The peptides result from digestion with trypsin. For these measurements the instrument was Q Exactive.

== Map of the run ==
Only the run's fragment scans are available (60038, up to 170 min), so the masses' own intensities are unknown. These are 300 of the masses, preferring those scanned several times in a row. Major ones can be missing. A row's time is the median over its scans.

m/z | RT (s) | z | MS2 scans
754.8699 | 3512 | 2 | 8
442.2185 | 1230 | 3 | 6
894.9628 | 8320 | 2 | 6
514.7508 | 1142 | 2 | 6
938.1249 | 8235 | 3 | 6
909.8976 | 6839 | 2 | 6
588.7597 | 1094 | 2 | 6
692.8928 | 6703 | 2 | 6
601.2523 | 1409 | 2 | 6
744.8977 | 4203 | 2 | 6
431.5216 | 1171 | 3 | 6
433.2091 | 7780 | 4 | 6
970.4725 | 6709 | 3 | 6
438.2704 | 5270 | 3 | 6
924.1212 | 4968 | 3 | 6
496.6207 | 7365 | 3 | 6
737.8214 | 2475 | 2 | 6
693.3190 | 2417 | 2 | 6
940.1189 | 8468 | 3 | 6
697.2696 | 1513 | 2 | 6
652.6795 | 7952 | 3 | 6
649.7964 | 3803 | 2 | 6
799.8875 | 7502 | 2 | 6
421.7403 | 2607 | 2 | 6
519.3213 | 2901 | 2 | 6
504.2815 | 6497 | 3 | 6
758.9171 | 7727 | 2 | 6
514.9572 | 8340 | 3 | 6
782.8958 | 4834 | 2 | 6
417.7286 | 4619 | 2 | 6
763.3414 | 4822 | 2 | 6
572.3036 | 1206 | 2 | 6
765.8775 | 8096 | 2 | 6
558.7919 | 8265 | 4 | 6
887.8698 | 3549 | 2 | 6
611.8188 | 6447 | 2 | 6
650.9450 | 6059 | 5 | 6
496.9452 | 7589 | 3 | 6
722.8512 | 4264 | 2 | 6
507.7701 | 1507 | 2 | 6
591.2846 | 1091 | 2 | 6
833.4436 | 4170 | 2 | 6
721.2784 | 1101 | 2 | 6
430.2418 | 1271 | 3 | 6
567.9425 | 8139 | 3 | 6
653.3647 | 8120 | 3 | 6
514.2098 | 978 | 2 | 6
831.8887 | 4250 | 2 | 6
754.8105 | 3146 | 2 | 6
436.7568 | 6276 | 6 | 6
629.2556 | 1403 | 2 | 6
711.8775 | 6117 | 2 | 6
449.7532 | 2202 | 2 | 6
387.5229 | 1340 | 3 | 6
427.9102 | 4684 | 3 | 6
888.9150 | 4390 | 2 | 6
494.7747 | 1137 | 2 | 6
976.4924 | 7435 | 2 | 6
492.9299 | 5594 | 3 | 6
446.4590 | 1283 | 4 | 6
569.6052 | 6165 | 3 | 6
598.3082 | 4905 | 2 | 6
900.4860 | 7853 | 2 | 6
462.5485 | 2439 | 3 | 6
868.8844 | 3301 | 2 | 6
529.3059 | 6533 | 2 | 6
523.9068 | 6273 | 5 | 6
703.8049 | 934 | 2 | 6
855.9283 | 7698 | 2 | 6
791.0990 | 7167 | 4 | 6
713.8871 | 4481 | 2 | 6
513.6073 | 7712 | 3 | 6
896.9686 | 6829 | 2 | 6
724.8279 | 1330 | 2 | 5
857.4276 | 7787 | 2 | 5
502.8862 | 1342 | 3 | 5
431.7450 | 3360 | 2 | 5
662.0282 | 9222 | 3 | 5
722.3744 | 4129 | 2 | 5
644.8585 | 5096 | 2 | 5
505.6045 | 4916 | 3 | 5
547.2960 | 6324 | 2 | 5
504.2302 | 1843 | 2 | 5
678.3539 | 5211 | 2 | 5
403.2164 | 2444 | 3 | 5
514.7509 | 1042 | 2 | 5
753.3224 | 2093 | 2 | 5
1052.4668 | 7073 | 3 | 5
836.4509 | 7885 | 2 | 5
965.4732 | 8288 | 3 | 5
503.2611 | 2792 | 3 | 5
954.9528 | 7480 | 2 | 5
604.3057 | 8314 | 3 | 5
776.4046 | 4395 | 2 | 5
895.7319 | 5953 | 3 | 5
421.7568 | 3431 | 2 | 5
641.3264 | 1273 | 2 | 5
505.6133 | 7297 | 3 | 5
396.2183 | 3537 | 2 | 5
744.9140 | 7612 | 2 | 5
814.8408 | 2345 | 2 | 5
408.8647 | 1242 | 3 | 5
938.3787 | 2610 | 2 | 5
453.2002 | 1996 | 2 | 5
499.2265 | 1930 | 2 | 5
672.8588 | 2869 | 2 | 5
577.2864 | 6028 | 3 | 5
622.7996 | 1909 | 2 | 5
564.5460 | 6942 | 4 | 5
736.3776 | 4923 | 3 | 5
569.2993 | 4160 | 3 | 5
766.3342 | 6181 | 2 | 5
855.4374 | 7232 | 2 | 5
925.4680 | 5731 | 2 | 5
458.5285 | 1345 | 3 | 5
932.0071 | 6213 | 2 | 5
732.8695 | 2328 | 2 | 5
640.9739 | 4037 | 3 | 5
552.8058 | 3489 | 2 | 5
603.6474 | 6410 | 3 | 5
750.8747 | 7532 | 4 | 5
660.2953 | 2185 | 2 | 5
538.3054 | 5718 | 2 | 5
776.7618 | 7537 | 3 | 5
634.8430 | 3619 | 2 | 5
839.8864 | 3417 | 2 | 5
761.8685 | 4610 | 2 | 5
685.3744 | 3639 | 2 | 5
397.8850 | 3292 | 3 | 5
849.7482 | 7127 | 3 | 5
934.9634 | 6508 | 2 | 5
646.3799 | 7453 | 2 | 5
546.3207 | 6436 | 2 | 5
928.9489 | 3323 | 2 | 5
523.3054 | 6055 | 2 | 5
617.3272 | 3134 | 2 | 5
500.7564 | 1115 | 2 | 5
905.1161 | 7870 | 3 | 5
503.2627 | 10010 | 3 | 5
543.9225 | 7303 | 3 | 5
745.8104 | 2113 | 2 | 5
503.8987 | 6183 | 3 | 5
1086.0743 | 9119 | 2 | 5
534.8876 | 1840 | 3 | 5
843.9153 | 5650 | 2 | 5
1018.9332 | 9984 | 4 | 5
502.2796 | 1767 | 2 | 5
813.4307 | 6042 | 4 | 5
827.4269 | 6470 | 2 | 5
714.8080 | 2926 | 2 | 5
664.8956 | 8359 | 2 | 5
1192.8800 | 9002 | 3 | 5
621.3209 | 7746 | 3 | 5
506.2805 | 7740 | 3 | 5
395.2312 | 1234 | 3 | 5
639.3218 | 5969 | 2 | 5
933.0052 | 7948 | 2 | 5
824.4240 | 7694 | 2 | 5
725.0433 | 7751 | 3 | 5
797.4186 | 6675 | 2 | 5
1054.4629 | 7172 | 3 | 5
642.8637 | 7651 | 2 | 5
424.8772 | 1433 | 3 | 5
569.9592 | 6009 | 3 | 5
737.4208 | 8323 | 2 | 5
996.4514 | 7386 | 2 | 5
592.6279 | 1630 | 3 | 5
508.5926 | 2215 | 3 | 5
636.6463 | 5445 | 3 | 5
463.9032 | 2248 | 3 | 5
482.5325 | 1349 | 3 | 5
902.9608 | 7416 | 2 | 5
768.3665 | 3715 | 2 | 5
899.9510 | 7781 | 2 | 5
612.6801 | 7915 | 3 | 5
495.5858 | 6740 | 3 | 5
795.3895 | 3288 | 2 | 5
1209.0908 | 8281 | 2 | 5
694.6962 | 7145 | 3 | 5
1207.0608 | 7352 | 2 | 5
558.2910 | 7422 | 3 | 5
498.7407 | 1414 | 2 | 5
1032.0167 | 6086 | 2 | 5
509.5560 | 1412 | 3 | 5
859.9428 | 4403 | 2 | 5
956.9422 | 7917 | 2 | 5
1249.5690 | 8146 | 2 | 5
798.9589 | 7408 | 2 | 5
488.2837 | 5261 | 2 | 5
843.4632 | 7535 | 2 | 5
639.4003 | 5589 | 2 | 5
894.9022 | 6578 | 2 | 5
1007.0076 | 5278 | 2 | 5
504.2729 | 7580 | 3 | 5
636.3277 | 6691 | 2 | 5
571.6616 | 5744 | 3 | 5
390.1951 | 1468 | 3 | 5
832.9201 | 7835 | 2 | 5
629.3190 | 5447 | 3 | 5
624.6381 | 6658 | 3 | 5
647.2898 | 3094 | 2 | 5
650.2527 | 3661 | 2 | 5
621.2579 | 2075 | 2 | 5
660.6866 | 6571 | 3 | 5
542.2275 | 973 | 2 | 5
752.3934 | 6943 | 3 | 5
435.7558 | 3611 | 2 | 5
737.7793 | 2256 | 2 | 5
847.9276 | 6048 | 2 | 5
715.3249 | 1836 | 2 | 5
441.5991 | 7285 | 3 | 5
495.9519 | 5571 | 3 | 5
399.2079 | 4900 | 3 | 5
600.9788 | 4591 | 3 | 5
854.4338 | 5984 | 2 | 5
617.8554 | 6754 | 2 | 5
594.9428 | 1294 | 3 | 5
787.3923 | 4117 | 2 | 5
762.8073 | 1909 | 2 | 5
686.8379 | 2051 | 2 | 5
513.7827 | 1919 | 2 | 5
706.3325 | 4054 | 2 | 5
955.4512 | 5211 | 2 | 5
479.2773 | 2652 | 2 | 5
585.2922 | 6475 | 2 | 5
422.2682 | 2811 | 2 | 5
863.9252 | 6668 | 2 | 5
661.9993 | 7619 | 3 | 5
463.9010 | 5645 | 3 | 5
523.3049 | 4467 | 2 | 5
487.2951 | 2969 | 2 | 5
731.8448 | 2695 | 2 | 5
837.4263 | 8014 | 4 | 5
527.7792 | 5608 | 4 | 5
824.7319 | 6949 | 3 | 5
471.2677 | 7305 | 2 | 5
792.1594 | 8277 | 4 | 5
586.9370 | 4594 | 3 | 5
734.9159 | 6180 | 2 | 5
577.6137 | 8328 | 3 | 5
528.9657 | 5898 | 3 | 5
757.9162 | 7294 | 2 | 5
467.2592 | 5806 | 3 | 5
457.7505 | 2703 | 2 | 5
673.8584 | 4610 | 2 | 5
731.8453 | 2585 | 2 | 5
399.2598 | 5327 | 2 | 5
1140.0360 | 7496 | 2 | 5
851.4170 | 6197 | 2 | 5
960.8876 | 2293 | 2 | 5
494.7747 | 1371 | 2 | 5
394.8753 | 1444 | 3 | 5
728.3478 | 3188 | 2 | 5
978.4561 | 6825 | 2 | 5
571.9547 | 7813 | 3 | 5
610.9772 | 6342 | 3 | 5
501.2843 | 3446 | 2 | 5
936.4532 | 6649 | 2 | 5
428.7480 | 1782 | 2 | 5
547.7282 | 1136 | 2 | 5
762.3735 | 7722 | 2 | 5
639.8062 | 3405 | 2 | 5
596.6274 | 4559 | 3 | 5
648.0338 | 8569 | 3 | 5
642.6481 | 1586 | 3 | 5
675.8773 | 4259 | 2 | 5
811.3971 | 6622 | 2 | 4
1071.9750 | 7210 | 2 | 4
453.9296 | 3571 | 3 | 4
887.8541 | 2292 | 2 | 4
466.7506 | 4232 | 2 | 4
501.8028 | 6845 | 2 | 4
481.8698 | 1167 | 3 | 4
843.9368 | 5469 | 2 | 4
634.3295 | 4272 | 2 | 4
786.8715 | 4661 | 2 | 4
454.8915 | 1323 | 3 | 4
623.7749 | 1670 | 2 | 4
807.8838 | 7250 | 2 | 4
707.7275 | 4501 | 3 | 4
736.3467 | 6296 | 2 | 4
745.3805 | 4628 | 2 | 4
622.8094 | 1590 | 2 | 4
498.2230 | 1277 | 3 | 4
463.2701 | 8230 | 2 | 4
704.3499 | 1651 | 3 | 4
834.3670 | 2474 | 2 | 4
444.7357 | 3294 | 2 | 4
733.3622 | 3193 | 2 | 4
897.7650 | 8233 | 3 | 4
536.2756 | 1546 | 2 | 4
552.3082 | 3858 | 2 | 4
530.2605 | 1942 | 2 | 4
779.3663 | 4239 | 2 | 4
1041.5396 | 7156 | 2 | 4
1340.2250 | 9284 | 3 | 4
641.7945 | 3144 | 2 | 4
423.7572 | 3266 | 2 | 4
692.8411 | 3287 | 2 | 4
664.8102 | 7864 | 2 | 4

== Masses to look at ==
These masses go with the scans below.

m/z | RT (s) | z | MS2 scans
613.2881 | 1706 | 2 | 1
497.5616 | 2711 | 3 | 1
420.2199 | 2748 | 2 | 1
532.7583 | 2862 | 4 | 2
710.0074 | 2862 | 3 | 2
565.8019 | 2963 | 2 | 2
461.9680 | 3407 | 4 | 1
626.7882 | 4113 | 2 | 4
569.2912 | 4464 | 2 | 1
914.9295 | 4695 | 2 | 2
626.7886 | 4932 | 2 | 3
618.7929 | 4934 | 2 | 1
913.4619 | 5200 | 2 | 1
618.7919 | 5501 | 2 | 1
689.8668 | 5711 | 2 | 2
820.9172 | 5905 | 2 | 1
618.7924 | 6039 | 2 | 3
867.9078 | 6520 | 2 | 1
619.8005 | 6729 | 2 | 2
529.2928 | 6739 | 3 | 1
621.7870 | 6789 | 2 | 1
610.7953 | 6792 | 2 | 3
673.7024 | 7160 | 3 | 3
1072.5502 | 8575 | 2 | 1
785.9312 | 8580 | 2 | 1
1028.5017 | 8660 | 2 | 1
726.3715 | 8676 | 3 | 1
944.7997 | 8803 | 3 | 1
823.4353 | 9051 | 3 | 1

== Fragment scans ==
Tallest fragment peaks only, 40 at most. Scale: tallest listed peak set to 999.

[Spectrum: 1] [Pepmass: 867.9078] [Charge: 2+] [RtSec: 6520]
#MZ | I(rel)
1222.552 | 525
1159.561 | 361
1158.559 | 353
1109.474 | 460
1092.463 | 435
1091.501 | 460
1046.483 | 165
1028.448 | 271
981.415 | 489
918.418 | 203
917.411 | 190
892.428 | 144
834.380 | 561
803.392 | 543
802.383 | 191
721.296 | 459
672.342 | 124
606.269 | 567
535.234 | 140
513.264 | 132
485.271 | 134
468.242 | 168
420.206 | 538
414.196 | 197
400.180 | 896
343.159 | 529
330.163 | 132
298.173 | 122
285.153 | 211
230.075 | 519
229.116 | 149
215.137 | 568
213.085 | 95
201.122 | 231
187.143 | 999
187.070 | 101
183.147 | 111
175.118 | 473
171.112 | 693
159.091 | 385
Candidate: none found

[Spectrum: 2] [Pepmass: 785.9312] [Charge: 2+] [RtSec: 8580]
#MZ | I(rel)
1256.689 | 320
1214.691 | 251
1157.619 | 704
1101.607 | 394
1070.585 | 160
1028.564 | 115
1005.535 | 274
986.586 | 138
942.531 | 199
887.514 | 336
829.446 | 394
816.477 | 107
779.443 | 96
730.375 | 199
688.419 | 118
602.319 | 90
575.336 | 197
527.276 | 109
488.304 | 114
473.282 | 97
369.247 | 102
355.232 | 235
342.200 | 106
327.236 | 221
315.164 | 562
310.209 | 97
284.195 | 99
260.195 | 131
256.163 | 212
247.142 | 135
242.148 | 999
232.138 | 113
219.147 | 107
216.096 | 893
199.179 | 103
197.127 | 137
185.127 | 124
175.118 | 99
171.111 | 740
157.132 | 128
Candidate: TNVVSQIVQELQGR, near certain, 99%
Explained peaks:
y1	175.118
b2	216.096
y2	232.138
b3	315.164
y4	473.282
y5	602.319
y6	730.375
y7	829.446
y8	942.531
y9	1070.585
y10	1157.619
y11	1256.689
Probable second peptide in the scan: VAALLDVAQISDIIK, 2+, precursor 784.97. Ions: b2 171.111, b3 242.148, y2 260.195, b4 355.232, y4 488.304, y5 575.336, y6 688.419, y7 816.477, y8 887.514, y9 986.586, y10 1101.607, y11 1214.691

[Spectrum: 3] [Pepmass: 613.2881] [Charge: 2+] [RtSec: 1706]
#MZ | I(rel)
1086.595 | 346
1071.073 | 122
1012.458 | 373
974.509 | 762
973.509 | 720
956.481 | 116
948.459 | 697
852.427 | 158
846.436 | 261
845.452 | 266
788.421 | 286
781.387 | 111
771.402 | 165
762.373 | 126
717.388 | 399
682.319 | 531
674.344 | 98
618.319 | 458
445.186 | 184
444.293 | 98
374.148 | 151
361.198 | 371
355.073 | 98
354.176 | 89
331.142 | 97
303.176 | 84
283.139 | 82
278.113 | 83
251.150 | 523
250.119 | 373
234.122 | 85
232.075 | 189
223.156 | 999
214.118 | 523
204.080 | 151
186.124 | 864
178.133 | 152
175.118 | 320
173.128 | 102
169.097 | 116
Candidate: NVC[+57.0215]AVGTTTM[+15.9949]R, near certain, 99%
Explained peaks:
y1	175.118
a2	186.124
b2	214.118
VC[+57.0215]A internal	331.142
b3	374.148
b4	445.186
y6-CH4SO	618.319
y6	682.319
y7-CH4SO	717.388
y7	781.387
y8-CH4SO	788.421
y8	852.427
y9-CH4SO	948.459
y9	1012.458

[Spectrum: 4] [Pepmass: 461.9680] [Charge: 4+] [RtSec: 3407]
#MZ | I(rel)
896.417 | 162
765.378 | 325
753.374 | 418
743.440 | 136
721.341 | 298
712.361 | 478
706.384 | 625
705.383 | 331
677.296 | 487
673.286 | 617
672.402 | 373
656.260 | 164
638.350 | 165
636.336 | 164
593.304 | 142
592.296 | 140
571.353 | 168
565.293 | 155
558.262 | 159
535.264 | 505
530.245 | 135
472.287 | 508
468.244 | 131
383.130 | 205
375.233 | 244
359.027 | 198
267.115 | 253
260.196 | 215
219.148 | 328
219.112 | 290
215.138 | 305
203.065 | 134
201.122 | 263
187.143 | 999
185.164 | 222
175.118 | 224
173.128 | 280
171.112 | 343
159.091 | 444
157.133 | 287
Candidate: TREGNDLYMEMKE[+14.0157]SK, long shot, 25% / TREGNDLYMEMK[+14.0157]ESK, long shot, 10% / anything else, likely, 65%
The doubt is over which residue is modified.
Explained peaks, taking the likeliest candidate:
y8²⁺	530.245
b5	558.262
y5	636.336
b6-NH3	656.260
b6	673.286
y6	765.378
y7	896.417

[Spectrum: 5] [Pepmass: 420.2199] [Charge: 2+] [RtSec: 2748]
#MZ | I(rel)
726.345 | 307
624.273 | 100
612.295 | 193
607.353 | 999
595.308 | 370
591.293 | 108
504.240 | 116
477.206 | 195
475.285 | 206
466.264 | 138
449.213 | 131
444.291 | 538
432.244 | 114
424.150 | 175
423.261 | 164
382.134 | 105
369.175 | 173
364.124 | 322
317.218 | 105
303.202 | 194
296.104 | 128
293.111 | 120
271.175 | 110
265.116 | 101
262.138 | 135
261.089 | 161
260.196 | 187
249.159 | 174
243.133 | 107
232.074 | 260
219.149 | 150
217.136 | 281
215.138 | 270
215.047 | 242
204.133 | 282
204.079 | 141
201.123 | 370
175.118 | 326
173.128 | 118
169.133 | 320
Candidate: AC[+57.0215]YGVIR via the M+1 peak, very likely, 90%
Explained peaks:
y1	175.118
a2	204.079
b2	232.074
y2-NH3	271.175
y4	444.291
y5	607.353

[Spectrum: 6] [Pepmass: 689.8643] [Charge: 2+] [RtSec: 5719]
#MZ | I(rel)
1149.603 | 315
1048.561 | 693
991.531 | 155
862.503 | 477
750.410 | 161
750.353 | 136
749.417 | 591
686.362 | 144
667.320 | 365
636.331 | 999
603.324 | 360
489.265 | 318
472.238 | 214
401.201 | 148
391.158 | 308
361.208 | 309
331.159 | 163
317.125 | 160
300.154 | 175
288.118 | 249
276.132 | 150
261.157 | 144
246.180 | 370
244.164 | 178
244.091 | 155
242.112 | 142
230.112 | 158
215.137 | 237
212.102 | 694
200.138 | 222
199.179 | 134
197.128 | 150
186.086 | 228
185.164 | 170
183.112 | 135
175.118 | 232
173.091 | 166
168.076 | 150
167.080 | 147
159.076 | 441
Candidate: ASATGELIFQDVK, near certain, 99%
Explained peaks:
b2	159.076
AT internal	173.091
b3-H2O	212.102
b3	230.112
QD internal	244.091
y2	246.180
IF internal	261.157
FQ internal	276.132
TGE internal	288.118
GEL internal	300.154
b4	331.159
y3	361.208
FQD internal	391.158
TGEL internal	401.201
y4-NH3	472.238
y4	489.265
y5	636.331
y6	749.417
y7	862.503
y8	991.531
y9	1048.561
y10	1149.603

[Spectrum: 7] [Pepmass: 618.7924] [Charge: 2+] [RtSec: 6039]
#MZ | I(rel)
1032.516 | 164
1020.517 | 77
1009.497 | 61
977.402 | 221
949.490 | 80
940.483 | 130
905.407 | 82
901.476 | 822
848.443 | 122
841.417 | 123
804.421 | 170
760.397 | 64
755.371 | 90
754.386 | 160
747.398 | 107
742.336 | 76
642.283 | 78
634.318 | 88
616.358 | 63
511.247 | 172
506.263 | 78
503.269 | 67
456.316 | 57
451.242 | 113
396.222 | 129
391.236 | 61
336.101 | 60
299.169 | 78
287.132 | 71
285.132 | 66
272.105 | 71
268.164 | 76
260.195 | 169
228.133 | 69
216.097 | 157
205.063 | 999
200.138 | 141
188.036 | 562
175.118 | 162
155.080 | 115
Candidate: GM[+15.9949]MPGIQDMLK, near certain, 99%
Explained peaks:
PG internal	155.080
b2	205.063
y2	260.195
PGI internal	268.164
b3-CH4SO	272.105
GIQ internal	299.169
b3	336.101
y3	391.236
PGIQ internal	396.222
y8²⁺	451.242
y4	506.263
PGIQD internal	511.247
y5	634.318
PGIQDM internal	642.283
y6	747.398
y7	804.421
y8	901.476
y9	1032.516

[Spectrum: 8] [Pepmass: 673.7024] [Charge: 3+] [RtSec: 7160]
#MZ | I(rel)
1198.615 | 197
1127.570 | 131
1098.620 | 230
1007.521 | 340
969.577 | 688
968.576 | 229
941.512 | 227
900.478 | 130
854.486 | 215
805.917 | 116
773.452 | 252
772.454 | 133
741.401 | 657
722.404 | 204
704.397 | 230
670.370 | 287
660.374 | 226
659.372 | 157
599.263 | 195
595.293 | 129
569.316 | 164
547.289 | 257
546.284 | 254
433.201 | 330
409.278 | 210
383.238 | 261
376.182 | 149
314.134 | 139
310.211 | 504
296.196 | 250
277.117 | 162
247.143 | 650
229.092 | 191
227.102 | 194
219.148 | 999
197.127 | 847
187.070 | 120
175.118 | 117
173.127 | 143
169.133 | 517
Candidate: VPVLPESVADASIATWHVK, near certain, 99%
Explained peaks:
a2	169.133
AD internal	187.070
b2	197.127
PE internal	227.102
b3	296.196
PVL internal	310.211
PES internal	314.134
y3	383.238
b4	409.278
y4	569.316
PESVAD internal	599.263
y5	670.370
b7-H2O	704.397
b7	722.404
y6	741.401
y15²⁺	805.917
y7	854.486
y8	941.512
y10	1127.570
y11	1198.615

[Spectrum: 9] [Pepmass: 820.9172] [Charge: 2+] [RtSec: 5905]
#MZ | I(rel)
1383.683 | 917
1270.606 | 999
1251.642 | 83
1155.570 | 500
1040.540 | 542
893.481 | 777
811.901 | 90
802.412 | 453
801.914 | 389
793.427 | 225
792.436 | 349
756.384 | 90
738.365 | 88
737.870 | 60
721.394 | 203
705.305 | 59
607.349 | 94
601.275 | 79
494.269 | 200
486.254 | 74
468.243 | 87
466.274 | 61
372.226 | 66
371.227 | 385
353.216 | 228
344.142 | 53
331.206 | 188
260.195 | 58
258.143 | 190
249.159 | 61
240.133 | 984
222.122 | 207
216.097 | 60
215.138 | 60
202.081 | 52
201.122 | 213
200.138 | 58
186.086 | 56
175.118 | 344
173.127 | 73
Candidate: no confident match

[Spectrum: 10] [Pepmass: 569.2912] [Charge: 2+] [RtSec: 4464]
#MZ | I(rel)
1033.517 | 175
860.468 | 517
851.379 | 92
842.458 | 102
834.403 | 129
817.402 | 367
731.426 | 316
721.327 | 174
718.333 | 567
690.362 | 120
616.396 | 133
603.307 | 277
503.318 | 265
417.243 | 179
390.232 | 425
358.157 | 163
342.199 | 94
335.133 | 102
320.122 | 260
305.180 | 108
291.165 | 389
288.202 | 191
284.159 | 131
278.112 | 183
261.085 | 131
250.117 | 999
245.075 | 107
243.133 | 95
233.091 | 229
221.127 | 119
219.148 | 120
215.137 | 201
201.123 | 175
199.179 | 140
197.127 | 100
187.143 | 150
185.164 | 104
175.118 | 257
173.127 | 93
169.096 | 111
Candidate: no confident match

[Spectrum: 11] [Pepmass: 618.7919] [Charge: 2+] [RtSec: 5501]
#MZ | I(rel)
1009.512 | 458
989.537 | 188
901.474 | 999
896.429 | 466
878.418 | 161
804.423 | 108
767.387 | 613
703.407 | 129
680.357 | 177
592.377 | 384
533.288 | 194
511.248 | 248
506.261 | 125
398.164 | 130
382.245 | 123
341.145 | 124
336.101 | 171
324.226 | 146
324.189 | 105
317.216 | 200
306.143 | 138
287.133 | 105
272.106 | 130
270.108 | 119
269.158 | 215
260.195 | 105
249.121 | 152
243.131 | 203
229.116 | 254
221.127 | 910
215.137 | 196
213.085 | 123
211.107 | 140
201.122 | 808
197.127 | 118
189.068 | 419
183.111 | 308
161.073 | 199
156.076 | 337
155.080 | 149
The same precursor as scan 7, but 9 min earlier. A modification may sit on another residue here, which would move the fragments between the two sites. The peaks in common include scan 7's b3, y2, y4, y7 and y8.
Candidate: GMM[+15.9949]PGIQDMLK, near certain, 98%
Explained peaks:
a2	161.073
b2	189.068
y2	260.195
b3-CH4SO	272.106
b3	336.101
y4	506.261
PGIQD internal	511.248
y7	804.423
y8	901.474

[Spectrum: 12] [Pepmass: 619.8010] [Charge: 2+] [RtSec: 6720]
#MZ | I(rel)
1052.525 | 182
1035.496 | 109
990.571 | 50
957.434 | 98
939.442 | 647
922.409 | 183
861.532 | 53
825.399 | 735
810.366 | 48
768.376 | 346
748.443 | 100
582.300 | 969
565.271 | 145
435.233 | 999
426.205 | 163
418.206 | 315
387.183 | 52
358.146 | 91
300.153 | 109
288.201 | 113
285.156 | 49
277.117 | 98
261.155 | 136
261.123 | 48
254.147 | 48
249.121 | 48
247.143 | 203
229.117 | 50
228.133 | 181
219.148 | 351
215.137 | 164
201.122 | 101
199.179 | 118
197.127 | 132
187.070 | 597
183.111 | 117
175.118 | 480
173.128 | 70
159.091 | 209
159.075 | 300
Candidate: GELNGWFPYR, near certain, 99%
Explained peaks:
a2	159.075
Imm-W	159.091
y1	175.118
b2	187.070
LN internal	228.133
PY internal	261.123
LNG internal	285.156
b3	300.153
NGW internal	358.146
y3-NH3	418.206
y3	435.233
y4-NH3	565.271
y4	582.300
y5	768.376
y6	825.399
y7-NH3	922.409
y7	939.442
y8-NH3	1035.496
y8	1052.525

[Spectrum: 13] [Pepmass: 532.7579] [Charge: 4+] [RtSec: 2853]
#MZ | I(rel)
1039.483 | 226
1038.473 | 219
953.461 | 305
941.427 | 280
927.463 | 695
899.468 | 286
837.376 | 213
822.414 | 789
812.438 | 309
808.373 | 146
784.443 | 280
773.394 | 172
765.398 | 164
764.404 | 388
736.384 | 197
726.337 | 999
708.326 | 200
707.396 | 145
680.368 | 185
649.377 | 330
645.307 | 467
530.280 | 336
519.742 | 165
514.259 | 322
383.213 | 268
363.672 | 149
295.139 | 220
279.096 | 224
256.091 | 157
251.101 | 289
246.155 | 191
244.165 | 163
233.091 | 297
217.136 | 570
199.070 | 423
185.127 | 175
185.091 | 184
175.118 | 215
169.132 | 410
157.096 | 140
Candidate: YDGIRPAPGYPSQPDHTEK, very likely, 90%
Explained peaks:
a2	251.101
b2	279.096
y6²⁺	363.672
y4	514.259
y9²⁺	519.742
y6-H2O	708.326
y6	726.337
b7	773.394
y7-NH3	837.376
a9	899.468
b9	927.463
y8	941.427
y9	1038.473
y9 13C	1039.483

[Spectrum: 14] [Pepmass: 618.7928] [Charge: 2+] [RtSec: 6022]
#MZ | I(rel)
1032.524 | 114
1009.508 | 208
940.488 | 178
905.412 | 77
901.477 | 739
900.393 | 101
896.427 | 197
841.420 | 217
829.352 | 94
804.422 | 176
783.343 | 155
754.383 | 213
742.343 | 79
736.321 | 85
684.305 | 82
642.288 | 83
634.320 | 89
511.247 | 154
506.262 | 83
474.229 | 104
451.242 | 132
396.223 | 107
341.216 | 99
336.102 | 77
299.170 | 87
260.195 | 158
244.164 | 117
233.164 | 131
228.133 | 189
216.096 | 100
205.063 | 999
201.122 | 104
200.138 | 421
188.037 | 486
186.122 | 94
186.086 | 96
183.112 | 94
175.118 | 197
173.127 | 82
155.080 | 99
Same precursor as scan 7 and at about the same time. The peaks in common include scan 7's b3, y2, y4, y5, y7, y8, y8²⁺ and y9.
Candidate: GM[+15.9949]MPGIQDMLK, near certain, 99%
Explained peaks:
b2	205.063
y2	260.195
GIQ internal	299.170
b3	336.102
PGIQ internal	396.223
y8²⁺	451.242
y4	506.262
PGIQD internal	511.247
y5	634.320
PGIQDM internal	642.288
y7	804.422
y8	901.477
y9	1032.524

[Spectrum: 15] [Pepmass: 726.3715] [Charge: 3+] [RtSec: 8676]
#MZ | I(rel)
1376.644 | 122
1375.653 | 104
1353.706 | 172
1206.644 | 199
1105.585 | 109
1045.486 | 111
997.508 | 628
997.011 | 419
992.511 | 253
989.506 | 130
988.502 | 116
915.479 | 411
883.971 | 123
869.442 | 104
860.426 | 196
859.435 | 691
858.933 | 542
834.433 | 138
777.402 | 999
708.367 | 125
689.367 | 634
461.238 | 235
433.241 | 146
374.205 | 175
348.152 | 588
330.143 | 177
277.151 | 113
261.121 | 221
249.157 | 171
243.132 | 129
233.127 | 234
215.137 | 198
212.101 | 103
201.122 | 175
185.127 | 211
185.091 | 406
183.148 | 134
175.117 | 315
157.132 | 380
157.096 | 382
Candidate: SPYLYPLYGLGELPQAFAR and a sodium ion in place of a proton (+21.982 Da), position not fixed by the fragments, toss-up, 45% / SPYIYPLYGLGELPQAFAR with a sodium ion in place of a proton (+21.982 Da); the site is not settled, toss-up, 45%
Mass alone cannot separate the I and L versions.
Explained peaks, taking the likeliest candidate:
a2	157.096
y1	175.117
b2	185.091
PY-CO internal	233.127
YL-CO internal	249.157
PY internal	261.121
YL internal	277.151
b3-H2O	330.143
b3	348.152
PYL internal	374.205
a4	433.241
b4	461.238
y6	689.367
y14²⁺	777.402
b7	834.433
y15²⁺	858.933
y15²⁺ 13C	859.435
y16²⁺	915.479
y17²⁺	997.011
y17²⁺ 13C	997.508
b12	1375.653

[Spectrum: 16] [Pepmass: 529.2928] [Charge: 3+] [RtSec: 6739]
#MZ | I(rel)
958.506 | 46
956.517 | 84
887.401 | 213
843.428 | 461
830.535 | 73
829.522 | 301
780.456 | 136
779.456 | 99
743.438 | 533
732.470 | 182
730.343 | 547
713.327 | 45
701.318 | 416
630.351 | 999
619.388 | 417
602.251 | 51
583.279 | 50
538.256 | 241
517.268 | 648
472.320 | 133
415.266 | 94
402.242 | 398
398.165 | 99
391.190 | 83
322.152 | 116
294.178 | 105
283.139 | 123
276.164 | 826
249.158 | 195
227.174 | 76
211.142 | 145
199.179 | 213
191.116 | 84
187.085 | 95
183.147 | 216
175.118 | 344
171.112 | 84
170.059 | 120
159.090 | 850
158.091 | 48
Candidate: KPGQDGFIILDNLR, near certain, 98%
Explained peaks:
y1-NH3	158.091
y1	175.118
II-CO internal	199.179
II internal	227.174
b6-H2O²⁺	283.139
PGQD internal	398.165
y3	402.242
y4	517.268
b6	583.279
PGQDGF internal	602.251
y5	630.351
b7-NH3	713.327
b7	730.343
y6	743.438
b8	843.428
b9	956.517

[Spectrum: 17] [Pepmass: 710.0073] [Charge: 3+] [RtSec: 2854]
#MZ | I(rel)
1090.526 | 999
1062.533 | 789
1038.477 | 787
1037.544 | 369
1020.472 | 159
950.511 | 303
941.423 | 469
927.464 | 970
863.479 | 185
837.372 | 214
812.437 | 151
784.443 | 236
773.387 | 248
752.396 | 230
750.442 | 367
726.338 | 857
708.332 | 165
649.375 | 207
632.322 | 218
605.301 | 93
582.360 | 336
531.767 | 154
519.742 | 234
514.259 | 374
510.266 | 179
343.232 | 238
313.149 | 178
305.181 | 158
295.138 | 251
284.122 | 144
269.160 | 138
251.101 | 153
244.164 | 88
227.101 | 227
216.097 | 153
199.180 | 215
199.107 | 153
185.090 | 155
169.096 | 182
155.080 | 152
The same neutral mass as scan 13, at another charge and at about the same time. Shared peaks include that scan's b7, b9, y4, y6, y8, y9 and y9²⁺.
Candidate: YDGIRPAPGYPSQPDHTEK, very likely, 90%
Explained peaks:
PG internal	155.080
PA internal	169.096
PS internal	185.090
SQ internal	216.097
a2	251.101
PSQ-H2O internal	295.138
PSQ internal	313.149
y4	514.259
y9²⁺	519.742
b5	605.301
y6-H2O	708.332
y6	726.338
b7	773.387
y7-NH3	837.372
b9	927.464
y8	941.423
y9-H2O	1020.472
y9	1038.477
a10	1062.533
b10	1090.526

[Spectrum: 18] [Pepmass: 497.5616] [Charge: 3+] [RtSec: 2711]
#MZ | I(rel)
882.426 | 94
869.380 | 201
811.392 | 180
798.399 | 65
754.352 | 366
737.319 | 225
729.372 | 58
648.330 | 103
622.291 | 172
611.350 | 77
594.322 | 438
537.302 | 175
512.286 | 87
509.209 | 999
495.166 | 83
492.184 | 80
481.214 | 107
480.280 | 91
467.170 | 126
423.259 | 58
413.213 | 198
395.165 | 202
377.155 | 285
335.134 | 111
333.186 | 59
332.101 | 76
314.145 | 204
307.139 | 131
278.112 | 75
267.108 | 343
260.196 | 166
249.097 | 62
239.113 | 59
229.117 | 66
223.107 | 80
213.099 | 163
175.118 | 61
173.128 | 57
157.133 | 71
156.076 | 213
Candidate: HEQNLDC[+57.0215]GGGYIK, near certain, 99%
Explained peaks:
LD internal	229.117
a2	239.113
b2-H2O	249.097
y2	260.196
b2	267.108
GGY internal	278.112
C[+57.0215]GGG internal	332.101
GGGY internal	335.134
b3-H2O	377.155
b3	395.165
y3	423.259
y4	480.280
a4	481.214
b4-NH3	492.184
b4	509.209
y5	537.302
y6	594.322
b5	622.291
b6	737.319
y7	754.352
y8	869.380

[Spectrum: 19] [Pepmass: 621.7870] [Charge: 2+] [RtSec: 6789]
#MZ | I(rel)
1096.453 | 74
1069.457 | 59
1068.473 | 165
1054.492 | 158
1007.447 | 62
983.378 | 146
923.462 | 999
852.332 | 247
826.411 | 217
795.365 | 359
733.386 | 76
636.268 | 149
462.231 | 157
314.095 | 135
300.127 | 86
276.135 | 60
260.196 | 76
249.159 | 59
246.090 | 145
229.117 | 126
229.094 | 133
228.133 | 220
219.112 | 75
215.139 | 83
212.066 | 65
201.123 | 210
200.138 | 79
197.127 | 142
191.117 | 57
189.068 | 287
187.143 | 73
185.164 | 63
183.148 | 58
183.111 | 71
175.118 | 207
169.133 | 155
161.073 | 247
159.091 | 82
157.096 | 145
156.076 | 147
Candidate: GMMPGIQDMLK with a sodium ion in place of a proton (+21.982 Da); the site is not settled, very likely, 90%
Explained peaks:
a2	161.073
b2	189.068
y2	260.196
y8²⁺	462.231
y7	826.411
b8	852.332
y8	923.462
b9	983.378
y9	1054.492
b10	1096.453

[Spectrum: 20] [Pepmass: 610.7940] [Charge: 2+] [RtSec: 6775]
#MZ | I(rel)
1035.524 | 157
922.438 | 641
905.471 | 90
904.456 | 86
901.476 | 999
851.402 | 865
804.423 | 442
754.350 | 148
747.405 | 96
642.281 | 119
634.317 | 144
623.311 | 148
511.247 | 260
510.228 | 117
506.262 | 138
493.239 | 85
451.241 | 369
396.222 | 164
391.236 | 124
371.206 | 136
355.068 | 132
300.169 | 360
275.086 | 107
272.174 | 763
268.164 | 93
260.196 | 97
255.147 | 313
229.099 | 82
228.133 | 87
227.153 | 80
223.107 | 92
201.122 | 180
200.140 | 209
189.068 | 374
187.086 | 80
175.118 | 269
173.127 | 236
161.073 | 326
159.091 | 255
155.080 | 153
Against scan 11, this peptide measures about 16.00 Da lighter. Shared peaks include that scan's b2, y2, y4, y7 and y8.
Candidate: GMMPGIQDMLK, near certain, 99%
Explained peaks:
a2	161.073
b2	189.068
y2	260.196
PGI internal	268.164
y3	391.236
PGIQ internal	396.222
y8²⁺	451.241
y4	506.262
PGIQD internal	511.247
y5	634.317
y6	747.405
y7	804.423
y8	901.476

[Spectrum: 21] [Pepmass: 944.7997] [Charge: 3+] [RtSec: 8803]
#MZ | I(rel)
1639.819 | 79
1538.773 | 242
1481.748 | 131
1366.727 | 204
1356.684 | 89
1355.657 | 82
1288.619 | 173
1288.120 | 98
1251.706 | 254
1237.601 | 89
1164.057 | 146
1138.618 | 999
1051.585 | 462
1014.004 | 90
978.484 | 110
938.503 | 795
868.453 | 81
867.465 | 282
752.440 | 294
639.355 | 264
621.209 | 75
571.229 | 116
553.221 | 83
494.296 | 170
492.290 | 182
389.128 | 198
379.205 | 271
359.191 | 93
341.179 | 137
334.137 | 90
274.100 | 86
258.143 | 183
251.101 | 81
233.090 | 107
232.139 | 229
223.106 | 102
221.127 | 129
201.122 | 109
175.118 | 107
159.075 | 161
Candidate: TGVTFSDVAGVDEAKEEFEEVVSFLK, toss-up, 60% / anything else, toss-up, 40%
Explained peaks:
b2	159.075
b3	258.143
b4-H2O	341.179
b4	359.191
y4	494.296
y21²⁺	1164.057
y22²⁺	1237.601
y23²⁺	1288.120
y23²⁺ 13C	1288.619
y11	1355.657

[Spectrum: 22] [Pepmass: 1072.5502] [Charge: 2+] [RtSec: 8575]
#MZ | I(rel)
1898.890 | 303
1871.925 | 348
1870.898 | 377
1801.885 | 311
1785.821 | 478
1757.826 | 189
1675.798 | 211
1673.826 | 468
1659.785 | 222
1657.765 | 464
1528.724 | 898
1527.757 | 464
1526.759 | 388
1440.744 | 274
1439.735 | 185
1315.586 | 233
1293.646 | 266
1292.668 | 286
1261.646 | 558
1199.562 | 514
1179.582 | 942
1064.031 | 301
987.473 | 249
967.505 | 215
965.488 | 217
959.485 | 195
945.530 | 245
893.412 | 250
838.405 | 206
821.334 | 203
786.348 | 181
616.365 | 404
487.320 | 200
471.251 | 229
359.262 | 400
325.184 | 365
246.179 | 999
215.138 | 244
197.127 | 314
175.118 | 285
Candidate: LTQGAFSFLPDLTDEQIVK with a sodium ion in place of a proton (+21.982 Da) (unlocalised), very likely, 90%
Explained peaks:
b2-H2O	197.127
b2	215.138
y2	246.179
b3-H2O	325.184
y3	359.262
b5	471.251
y4	487.320
y5	616.365
y8	945.530
y17²⁺	965.488
precursor-NH3²⁺	1064.031
y10	1179.582
b11	1199.562
y11	1292.668
y12	1439.735
y12 13C	1440.744
y13	1526.759
y13 13C	1527.757
b14	1528.724
b15	1657.765
y14	1673.826
a16	1757.826
b16	1785.821
y16	1801.885
a17	1870.898
b17	1898.890

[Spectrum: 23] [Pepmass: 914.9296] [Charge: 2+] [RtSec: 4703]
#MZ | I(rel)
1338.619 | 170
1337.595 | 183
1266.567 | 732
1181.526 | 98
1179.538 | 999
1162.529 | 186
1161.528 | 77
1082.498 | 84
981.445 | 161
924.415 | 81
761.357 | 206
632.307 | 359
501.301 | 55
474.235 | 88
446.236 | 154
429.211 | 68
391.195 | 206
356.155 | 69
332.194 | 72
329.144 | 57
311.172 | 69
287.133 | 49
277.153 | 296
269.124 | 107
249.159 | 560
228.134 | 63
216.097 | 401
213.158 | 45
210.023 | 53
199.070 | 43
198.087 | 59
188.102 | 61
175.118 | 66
Candidate: YLNTASPTGYEWNGQK, near certain, 99%
Explained peaks:
NT-CO internal	188.102
NT-H2O internal	198.087
NT internal	216.097
LN internal	228.134
a2	249.159
NTA-H2O internal	269.124
b2	277.153
NTA internal	287.133
y3	332.194
b3	391.195
y4-NH3	429.211
y4	446.236
b4-H2O	474.235
y5	632.307
y6	761.357
y7	924.415
y8	981.445
y9	1082.498
y10-H2O	1161.528
y10-NH3	1162.529
y10	1179.538
y11	1266.567
y12	1337.595

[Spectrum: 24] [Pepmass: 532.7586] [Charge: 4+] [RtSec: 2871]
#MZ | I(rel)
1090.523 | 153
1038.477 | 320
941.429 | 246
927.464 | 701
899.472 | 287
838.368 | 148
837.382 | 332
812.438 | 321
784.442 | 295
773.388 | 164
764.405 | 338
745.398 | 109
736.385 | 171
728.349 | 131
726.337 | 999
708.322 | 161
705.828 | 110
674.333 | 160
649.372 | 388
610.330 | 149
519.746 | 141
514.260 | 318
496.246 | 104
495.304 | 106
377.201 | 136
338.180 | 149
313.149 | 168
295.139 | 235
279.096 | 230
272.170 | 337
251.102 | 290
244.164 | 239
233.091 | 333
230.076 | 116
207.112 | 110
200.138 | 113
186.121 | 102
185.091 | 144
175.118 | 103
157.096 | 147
Same precursor as scan 13 and at about the same time. The peaks in common include scan 13's b2, b7, b9, y4, y6, y8, y9 and y9²⁺.
Candidate: YDGIRPAPGYPSQPDHTEK, very likely, 90%
Explained peaks:
PS-CO internal	157.096
PS internal	185.091
a2	251.102
b2	279.096
PSQ-H2O internal	295.139
PSQ internal	313.149
y3	377.201
y4-H2O	496.246
y4	514.260
y9²⁺	519.746
y6-H2O	708.322
y6	726.337
a7	745.398
b7	773.388
a9	899.472
b9	927.464
y8	941.429
y9	1038.477
b10	1090.523

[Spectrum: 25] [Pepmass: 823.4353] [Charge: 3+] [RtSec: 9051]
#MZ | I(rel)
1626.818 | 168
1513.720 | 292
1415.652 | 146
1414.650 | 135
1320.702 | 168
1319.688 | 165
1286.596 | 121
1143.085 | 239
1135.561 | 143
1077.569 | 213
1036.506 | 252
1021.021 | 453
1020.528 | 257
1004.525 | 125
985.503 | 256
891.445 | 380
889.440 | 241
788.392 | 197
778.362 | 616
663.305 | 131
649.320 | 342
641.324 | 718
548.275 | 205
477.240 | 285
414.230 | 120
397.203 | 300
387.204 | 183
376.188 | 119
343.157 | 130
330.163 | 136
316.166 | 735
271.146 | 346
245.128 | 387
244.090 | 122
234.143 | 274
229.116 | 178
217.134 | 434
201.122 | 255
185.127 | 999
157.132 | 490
Candidate: IAMLAATGLIVQDLFTFPFYSK and a sodium ion in place of a proton (+21.982 Da), position not fixed by the fragments, very likely, 90%
Explained peaks:
a2	157.132
b2	185.127
ML-CO internal	217.134
y2	234.143
ML internal	245.128
b3	316.166
AMLA internal	387.204
y3	397.203
y5	641.324
y6	788.392
y7	889.440
y8	1036.506
y10	1286.596
b13	1319.688
b13 13C	1320.702
y11	1414.650
y11 13C	1415.652
y12	1513.720
y13	1626.818

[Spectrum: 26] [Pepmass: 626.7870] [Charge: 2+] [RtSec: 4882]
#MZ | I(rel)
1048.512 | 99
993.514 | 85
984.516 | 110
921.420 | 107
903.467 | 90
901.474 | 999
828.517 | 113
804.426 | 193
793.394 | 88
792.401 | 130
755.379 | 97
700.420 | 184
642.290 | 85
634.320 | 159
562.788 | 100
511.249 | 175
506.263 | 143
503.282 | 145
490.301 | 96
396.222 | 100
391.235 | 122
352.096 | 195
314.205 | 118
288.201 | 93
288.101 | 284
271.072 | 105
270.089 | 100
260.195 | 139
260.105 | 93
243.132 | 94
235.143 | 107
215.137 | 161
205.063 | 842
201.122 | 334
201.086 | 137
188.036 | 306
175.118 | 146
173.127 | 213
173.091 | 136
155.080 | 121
Relative to scan 14, this peptide measures about 15.99 Da heavier. Shared peaks include that scan's b2, y2, y4, y5, y7 and y8. Moved by the same mass: that scan's b3 to 352.096, y9 to 1048.512.
Candidate: GM[+15.9949]M[+15.9949]PGIQDMLK, very likely, 90%
Explained peaks:
PG internal	155.080
b2	205.063
y2	260.195
b3-CH4SO	288.101
b3	352.096
y3	391.235
PGIQ internal	396.222
y4	506.263
PGIQD internal	511.249
y5	634.320
PGIQDM internal	642.290
y7	804.426
y8	901.474
y9-CH4SO	984.516
y9	1048.512

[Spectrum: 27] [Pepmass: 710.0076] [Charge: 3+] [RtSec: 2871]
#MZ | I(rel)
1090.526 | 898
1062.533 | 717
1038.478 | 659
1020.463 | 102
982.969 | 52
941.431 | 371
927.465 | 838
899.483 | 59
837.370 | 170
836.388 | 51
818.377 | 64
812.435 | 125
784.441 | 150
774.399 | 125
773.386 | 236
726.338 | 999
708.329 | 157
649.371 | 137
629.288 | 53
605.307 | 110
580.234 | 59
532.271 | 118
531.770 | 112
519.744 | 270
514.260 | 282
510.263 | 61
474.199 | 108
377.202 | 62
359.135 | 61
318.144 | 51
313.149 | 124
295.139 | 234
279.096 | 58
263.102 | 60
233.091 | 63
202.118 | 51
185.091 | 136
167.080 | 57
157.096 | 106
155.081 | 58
The same precursor as scan 17 and at about the same time. Recurring here: that scan's b7, b9, b10, y4, y6, y8, y9 and y9²⁺.
Candidate: YDGIRPAPGYPSQPDHTEK, near certain, 99%
Explained peaks:
PG internal	155.081
PS-CO internal	157.096
PS-H2O internal	167.080
PS internal	185.091
b2	279.096
PSQ-H2O internal	295.139
PSQ internal	313.149
PGY internal	318.144
y3	377.202
y4	514.260
y9²⁺	519.744
PDHTE internal	580.234
b5	605.307
y5	629.288
y6-H2O	708.329
y6	726.338
b7	773.386
y7-H2O	836.388
y7-NH3	837.370
b9	927.465
y8	941.431
y18²⁺	982.969
y9-H2O	1020.463
y9	1038.478
a10	1062.533
b10	1090.526

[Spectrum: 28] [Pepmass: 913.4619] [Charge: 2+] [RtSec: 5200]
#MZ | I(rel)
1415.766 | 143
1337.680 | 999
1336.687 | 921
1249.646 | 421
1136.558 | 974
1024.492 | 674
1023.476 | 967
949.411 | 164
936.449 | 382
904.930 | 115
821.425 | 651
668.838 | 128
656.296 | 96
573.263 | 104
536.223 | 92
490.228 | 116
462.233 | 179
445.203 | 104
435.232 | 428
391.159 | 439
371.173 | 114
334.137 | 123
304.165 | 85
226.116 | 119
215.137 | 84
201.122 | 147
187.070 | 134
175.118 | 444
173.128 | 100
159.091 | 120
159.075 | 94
Candidate: unassigned

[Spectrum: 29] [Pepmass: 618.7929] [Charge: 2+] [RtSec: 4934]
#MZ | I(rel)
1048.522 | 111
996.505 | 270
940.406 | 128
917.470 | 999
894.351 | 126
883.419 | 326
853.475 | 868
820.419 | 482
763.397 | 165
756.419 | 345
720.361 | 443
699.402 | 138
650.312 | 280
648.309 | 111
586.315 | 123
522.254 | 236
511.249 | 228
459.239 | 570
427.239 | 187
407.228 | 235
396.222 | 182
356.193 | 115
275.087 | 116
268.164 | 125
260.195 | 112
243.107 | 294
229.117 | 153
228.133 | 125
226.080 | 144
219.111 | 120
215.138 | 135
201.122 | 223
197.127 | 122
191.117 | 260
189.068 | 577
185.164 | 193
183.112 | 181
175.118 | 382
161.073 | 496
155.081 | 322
Against scan 20, this peptide measures about 16.00 Da heavier. The peaks in common include scan 20's b2 and y2. Shifted by that mass: scan 20's y3 to 407.228, y4 to 522.254, y5 to 650.312, y6 to 763.397, y7 to 820.419.
Candidate: GMMPGIQDM[+15.9949]LK, near certain, 99%
Explained peaks:
a2	161.073
b2	189.068
y2	260.195
PGI internal	268.164
PGIQ internal	396.222
y3	407.228
y8-CH4SO²⁺	427.239
y8²⁺	459.239
PGIQD internal	511.249
y4	522.254
y5-CH4SO	586.315
y5	650.312
y6-CH4SO	699.402
y7-CH4SO	756.419
y6	763.397
y7	820.419
y8-CH4SO	853.475
y8	917.470

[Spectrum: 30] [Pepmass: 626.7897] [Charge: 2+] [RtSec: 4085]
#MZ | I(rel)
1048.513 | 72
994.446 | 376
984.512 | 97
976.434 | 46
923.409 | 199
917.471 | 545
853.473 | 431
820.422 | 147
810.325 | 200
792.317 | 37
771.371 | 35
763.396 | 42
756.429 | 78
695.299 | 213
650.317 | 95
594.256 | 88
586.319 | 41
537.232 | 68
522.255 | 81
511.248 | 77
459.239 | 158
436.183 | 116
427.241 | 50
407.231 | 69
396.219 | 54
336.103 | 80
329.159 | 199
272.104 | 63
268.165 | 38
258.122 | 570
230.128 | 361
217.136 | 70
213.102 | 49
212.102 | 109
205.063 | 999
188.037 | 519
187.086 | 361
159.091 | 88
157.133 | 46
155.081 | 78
Against scan 29, the neutral mass is about 15.99 Da heavier. The peaks in common include scan 29's y3, y4, y5, y6, y7, y8 and y8²⁺. Shifted by that mass: scan 29's b2 to 205.063.
Candidate: GM[+15.9949]MPGIQDM[+15.9949]LK, near certain, 99%
Explained peaks:
b2	205.063
PGI internal	268.165
b3-CH4SO	272.104
b3	336.103
PGIQ internal	396.219
y3	407.231
y8-CH4SO²⁺	427.241
y8²⁺	459.239
PGIQD internal	511.248
y4	522.255
y5-CH4SO	586.319
y5	650.317
y6	763.396
y7	820.422
y8-CH4SO	853.473
y8	917.471
y9-CH4SO	984.512
y9	1048.513

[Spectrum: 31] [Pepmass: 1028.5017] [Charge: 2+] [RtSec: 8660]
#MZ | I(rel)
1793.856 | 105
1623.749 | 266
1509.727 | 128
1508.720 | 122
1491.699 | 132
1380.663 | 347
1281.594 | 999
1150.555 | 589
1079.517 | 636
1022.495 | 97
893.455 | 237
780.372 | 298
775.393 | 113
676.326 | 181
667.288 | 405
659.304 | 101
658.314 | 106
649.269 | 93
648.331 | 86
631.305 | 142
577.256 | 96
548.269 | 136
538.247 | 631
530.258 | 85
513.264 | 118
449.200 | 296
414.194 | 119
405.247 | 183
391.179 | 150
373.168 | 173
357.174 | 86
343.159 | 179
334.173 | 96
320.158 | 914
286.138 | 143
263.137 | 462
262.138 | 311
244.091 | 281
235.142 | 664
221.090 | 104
Candidate: VYGLDQVMAGELLEFEDK, near certain, 99%
Explained peaks:
YG internal	221.090
a2	235.142
DQ internal	244.091
y2	262.138
b2	263.137
GLD internal	286.138
b3	320.158
YGL internal	334.173
DQV internal	343.159
LDQ internal	357.174
y3-H2O	373.168
y3	391.179
GLDQ internal	414.194
YGLD internal	449.200
b5-H2O	530.258
y4	538.247
b5	548.269
a6	648.331
b6-H2O	658.314
b6-NH3	659.304
y5	667.288
b6	676.326
b7	775.393
y6	780.372
y7	893.455
y8	1022.495
y9	1079.517
y10	1150.555
y11	1281.594
y12	1380.663
y13-NH3	1491.699
y13	1508.720
y13 13C	1509.727
y14	1623.749
y16	1793.856

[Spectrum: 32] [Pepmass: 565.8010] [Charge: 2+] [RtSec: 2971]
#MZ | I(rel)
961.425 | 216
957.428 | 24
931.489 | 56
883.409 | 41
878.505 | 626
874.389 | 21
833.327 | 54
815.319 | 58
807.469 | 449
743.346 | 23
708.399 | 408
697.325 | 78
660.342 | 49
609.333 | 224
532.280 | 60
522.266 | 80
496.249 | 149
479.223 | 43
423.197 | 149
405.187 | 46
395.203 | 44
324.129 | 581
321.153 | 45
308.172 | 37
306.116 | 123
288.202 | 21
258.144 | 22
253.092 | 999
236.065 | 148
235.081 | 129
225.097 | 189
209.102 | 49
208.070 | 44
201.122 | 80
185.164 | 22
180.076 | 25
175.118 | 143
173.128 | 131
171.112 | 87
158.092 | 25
Candidate: not identified

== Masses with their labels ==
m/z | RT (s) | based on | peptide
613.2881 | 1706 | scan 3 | NVC[+57.0215]AVGTTTM[+15.9949]R
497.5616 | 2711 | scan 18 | HEQNLDC[+57.0215]GGGYIK
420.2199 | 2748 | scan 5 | AC[+57.0215]YGVIR via the M+1 peak
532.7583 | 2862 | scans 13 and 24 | YDGIRPAPGYPSQPDHTEK
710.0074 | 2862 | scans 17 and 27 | YDGIRPAPGYPSQPDHTEK
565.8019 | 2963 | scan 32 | no label
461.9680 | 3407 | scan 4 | TREGNDLYMEMKE[+14.0157]SK (only a guess)
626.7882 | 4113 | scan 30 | GM[+15.9949]MPGIQDM[+15.9949]LK
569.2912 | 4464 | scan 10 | no label
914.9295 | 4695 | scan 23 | YLNTASPTGYEWNGQK
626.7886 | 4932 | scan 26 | GM[+15.9949]M[+15.9949]PGIQDMLK
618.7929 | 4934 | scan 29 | GMMPGIQDM[+15.9949]LK
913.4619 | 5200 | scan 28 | no label
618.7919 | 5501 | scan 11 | GMM[+15.9949]PGIQDMLK
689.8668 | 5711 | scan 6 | ASATGELIFQDVK
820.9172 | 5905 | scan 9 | no label
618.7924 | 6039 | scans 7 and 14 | GM[+15.9949]MPGIQDMLK
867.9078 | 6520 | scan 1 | no label
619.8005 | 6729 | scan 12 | GELNGWFPYR
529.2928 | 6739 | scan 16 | KPGQDGFIILDNLR
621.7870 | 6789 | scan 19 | GMMPGIQDMLK, carrying a sodium ion in place of a proton (+21.982 Da) at an undetermined site
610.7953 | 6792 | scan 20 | GMMPGIQDMLK
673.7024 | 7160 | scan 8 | VPVLPESVADASIATWHVK
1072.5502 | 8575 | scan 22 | LTQGAFSFLPDLTDEQIVK with a sodium ion in place of a proton (+21.982 Da); the site is not settled
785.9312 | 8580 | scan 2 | TNVVSQIVQELQGR
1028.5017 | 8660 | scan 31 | VYGLDQVMAGELLEFEDK
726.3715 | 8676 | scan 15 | SPYLYPLYGLGELPQAFAR with a sodium ion in place of a proton (+21.982 Da); the site is not settled (I or L uncertain)
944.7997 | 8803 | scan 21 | TGVTFSDVAGVDEAKEEFEEVVSFLK (uncertain)
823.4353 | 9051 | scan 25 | IAMLAATGLIVQDLFTFPFYSK + a sodium ion in place of a proton (+21.982 Da) (site open)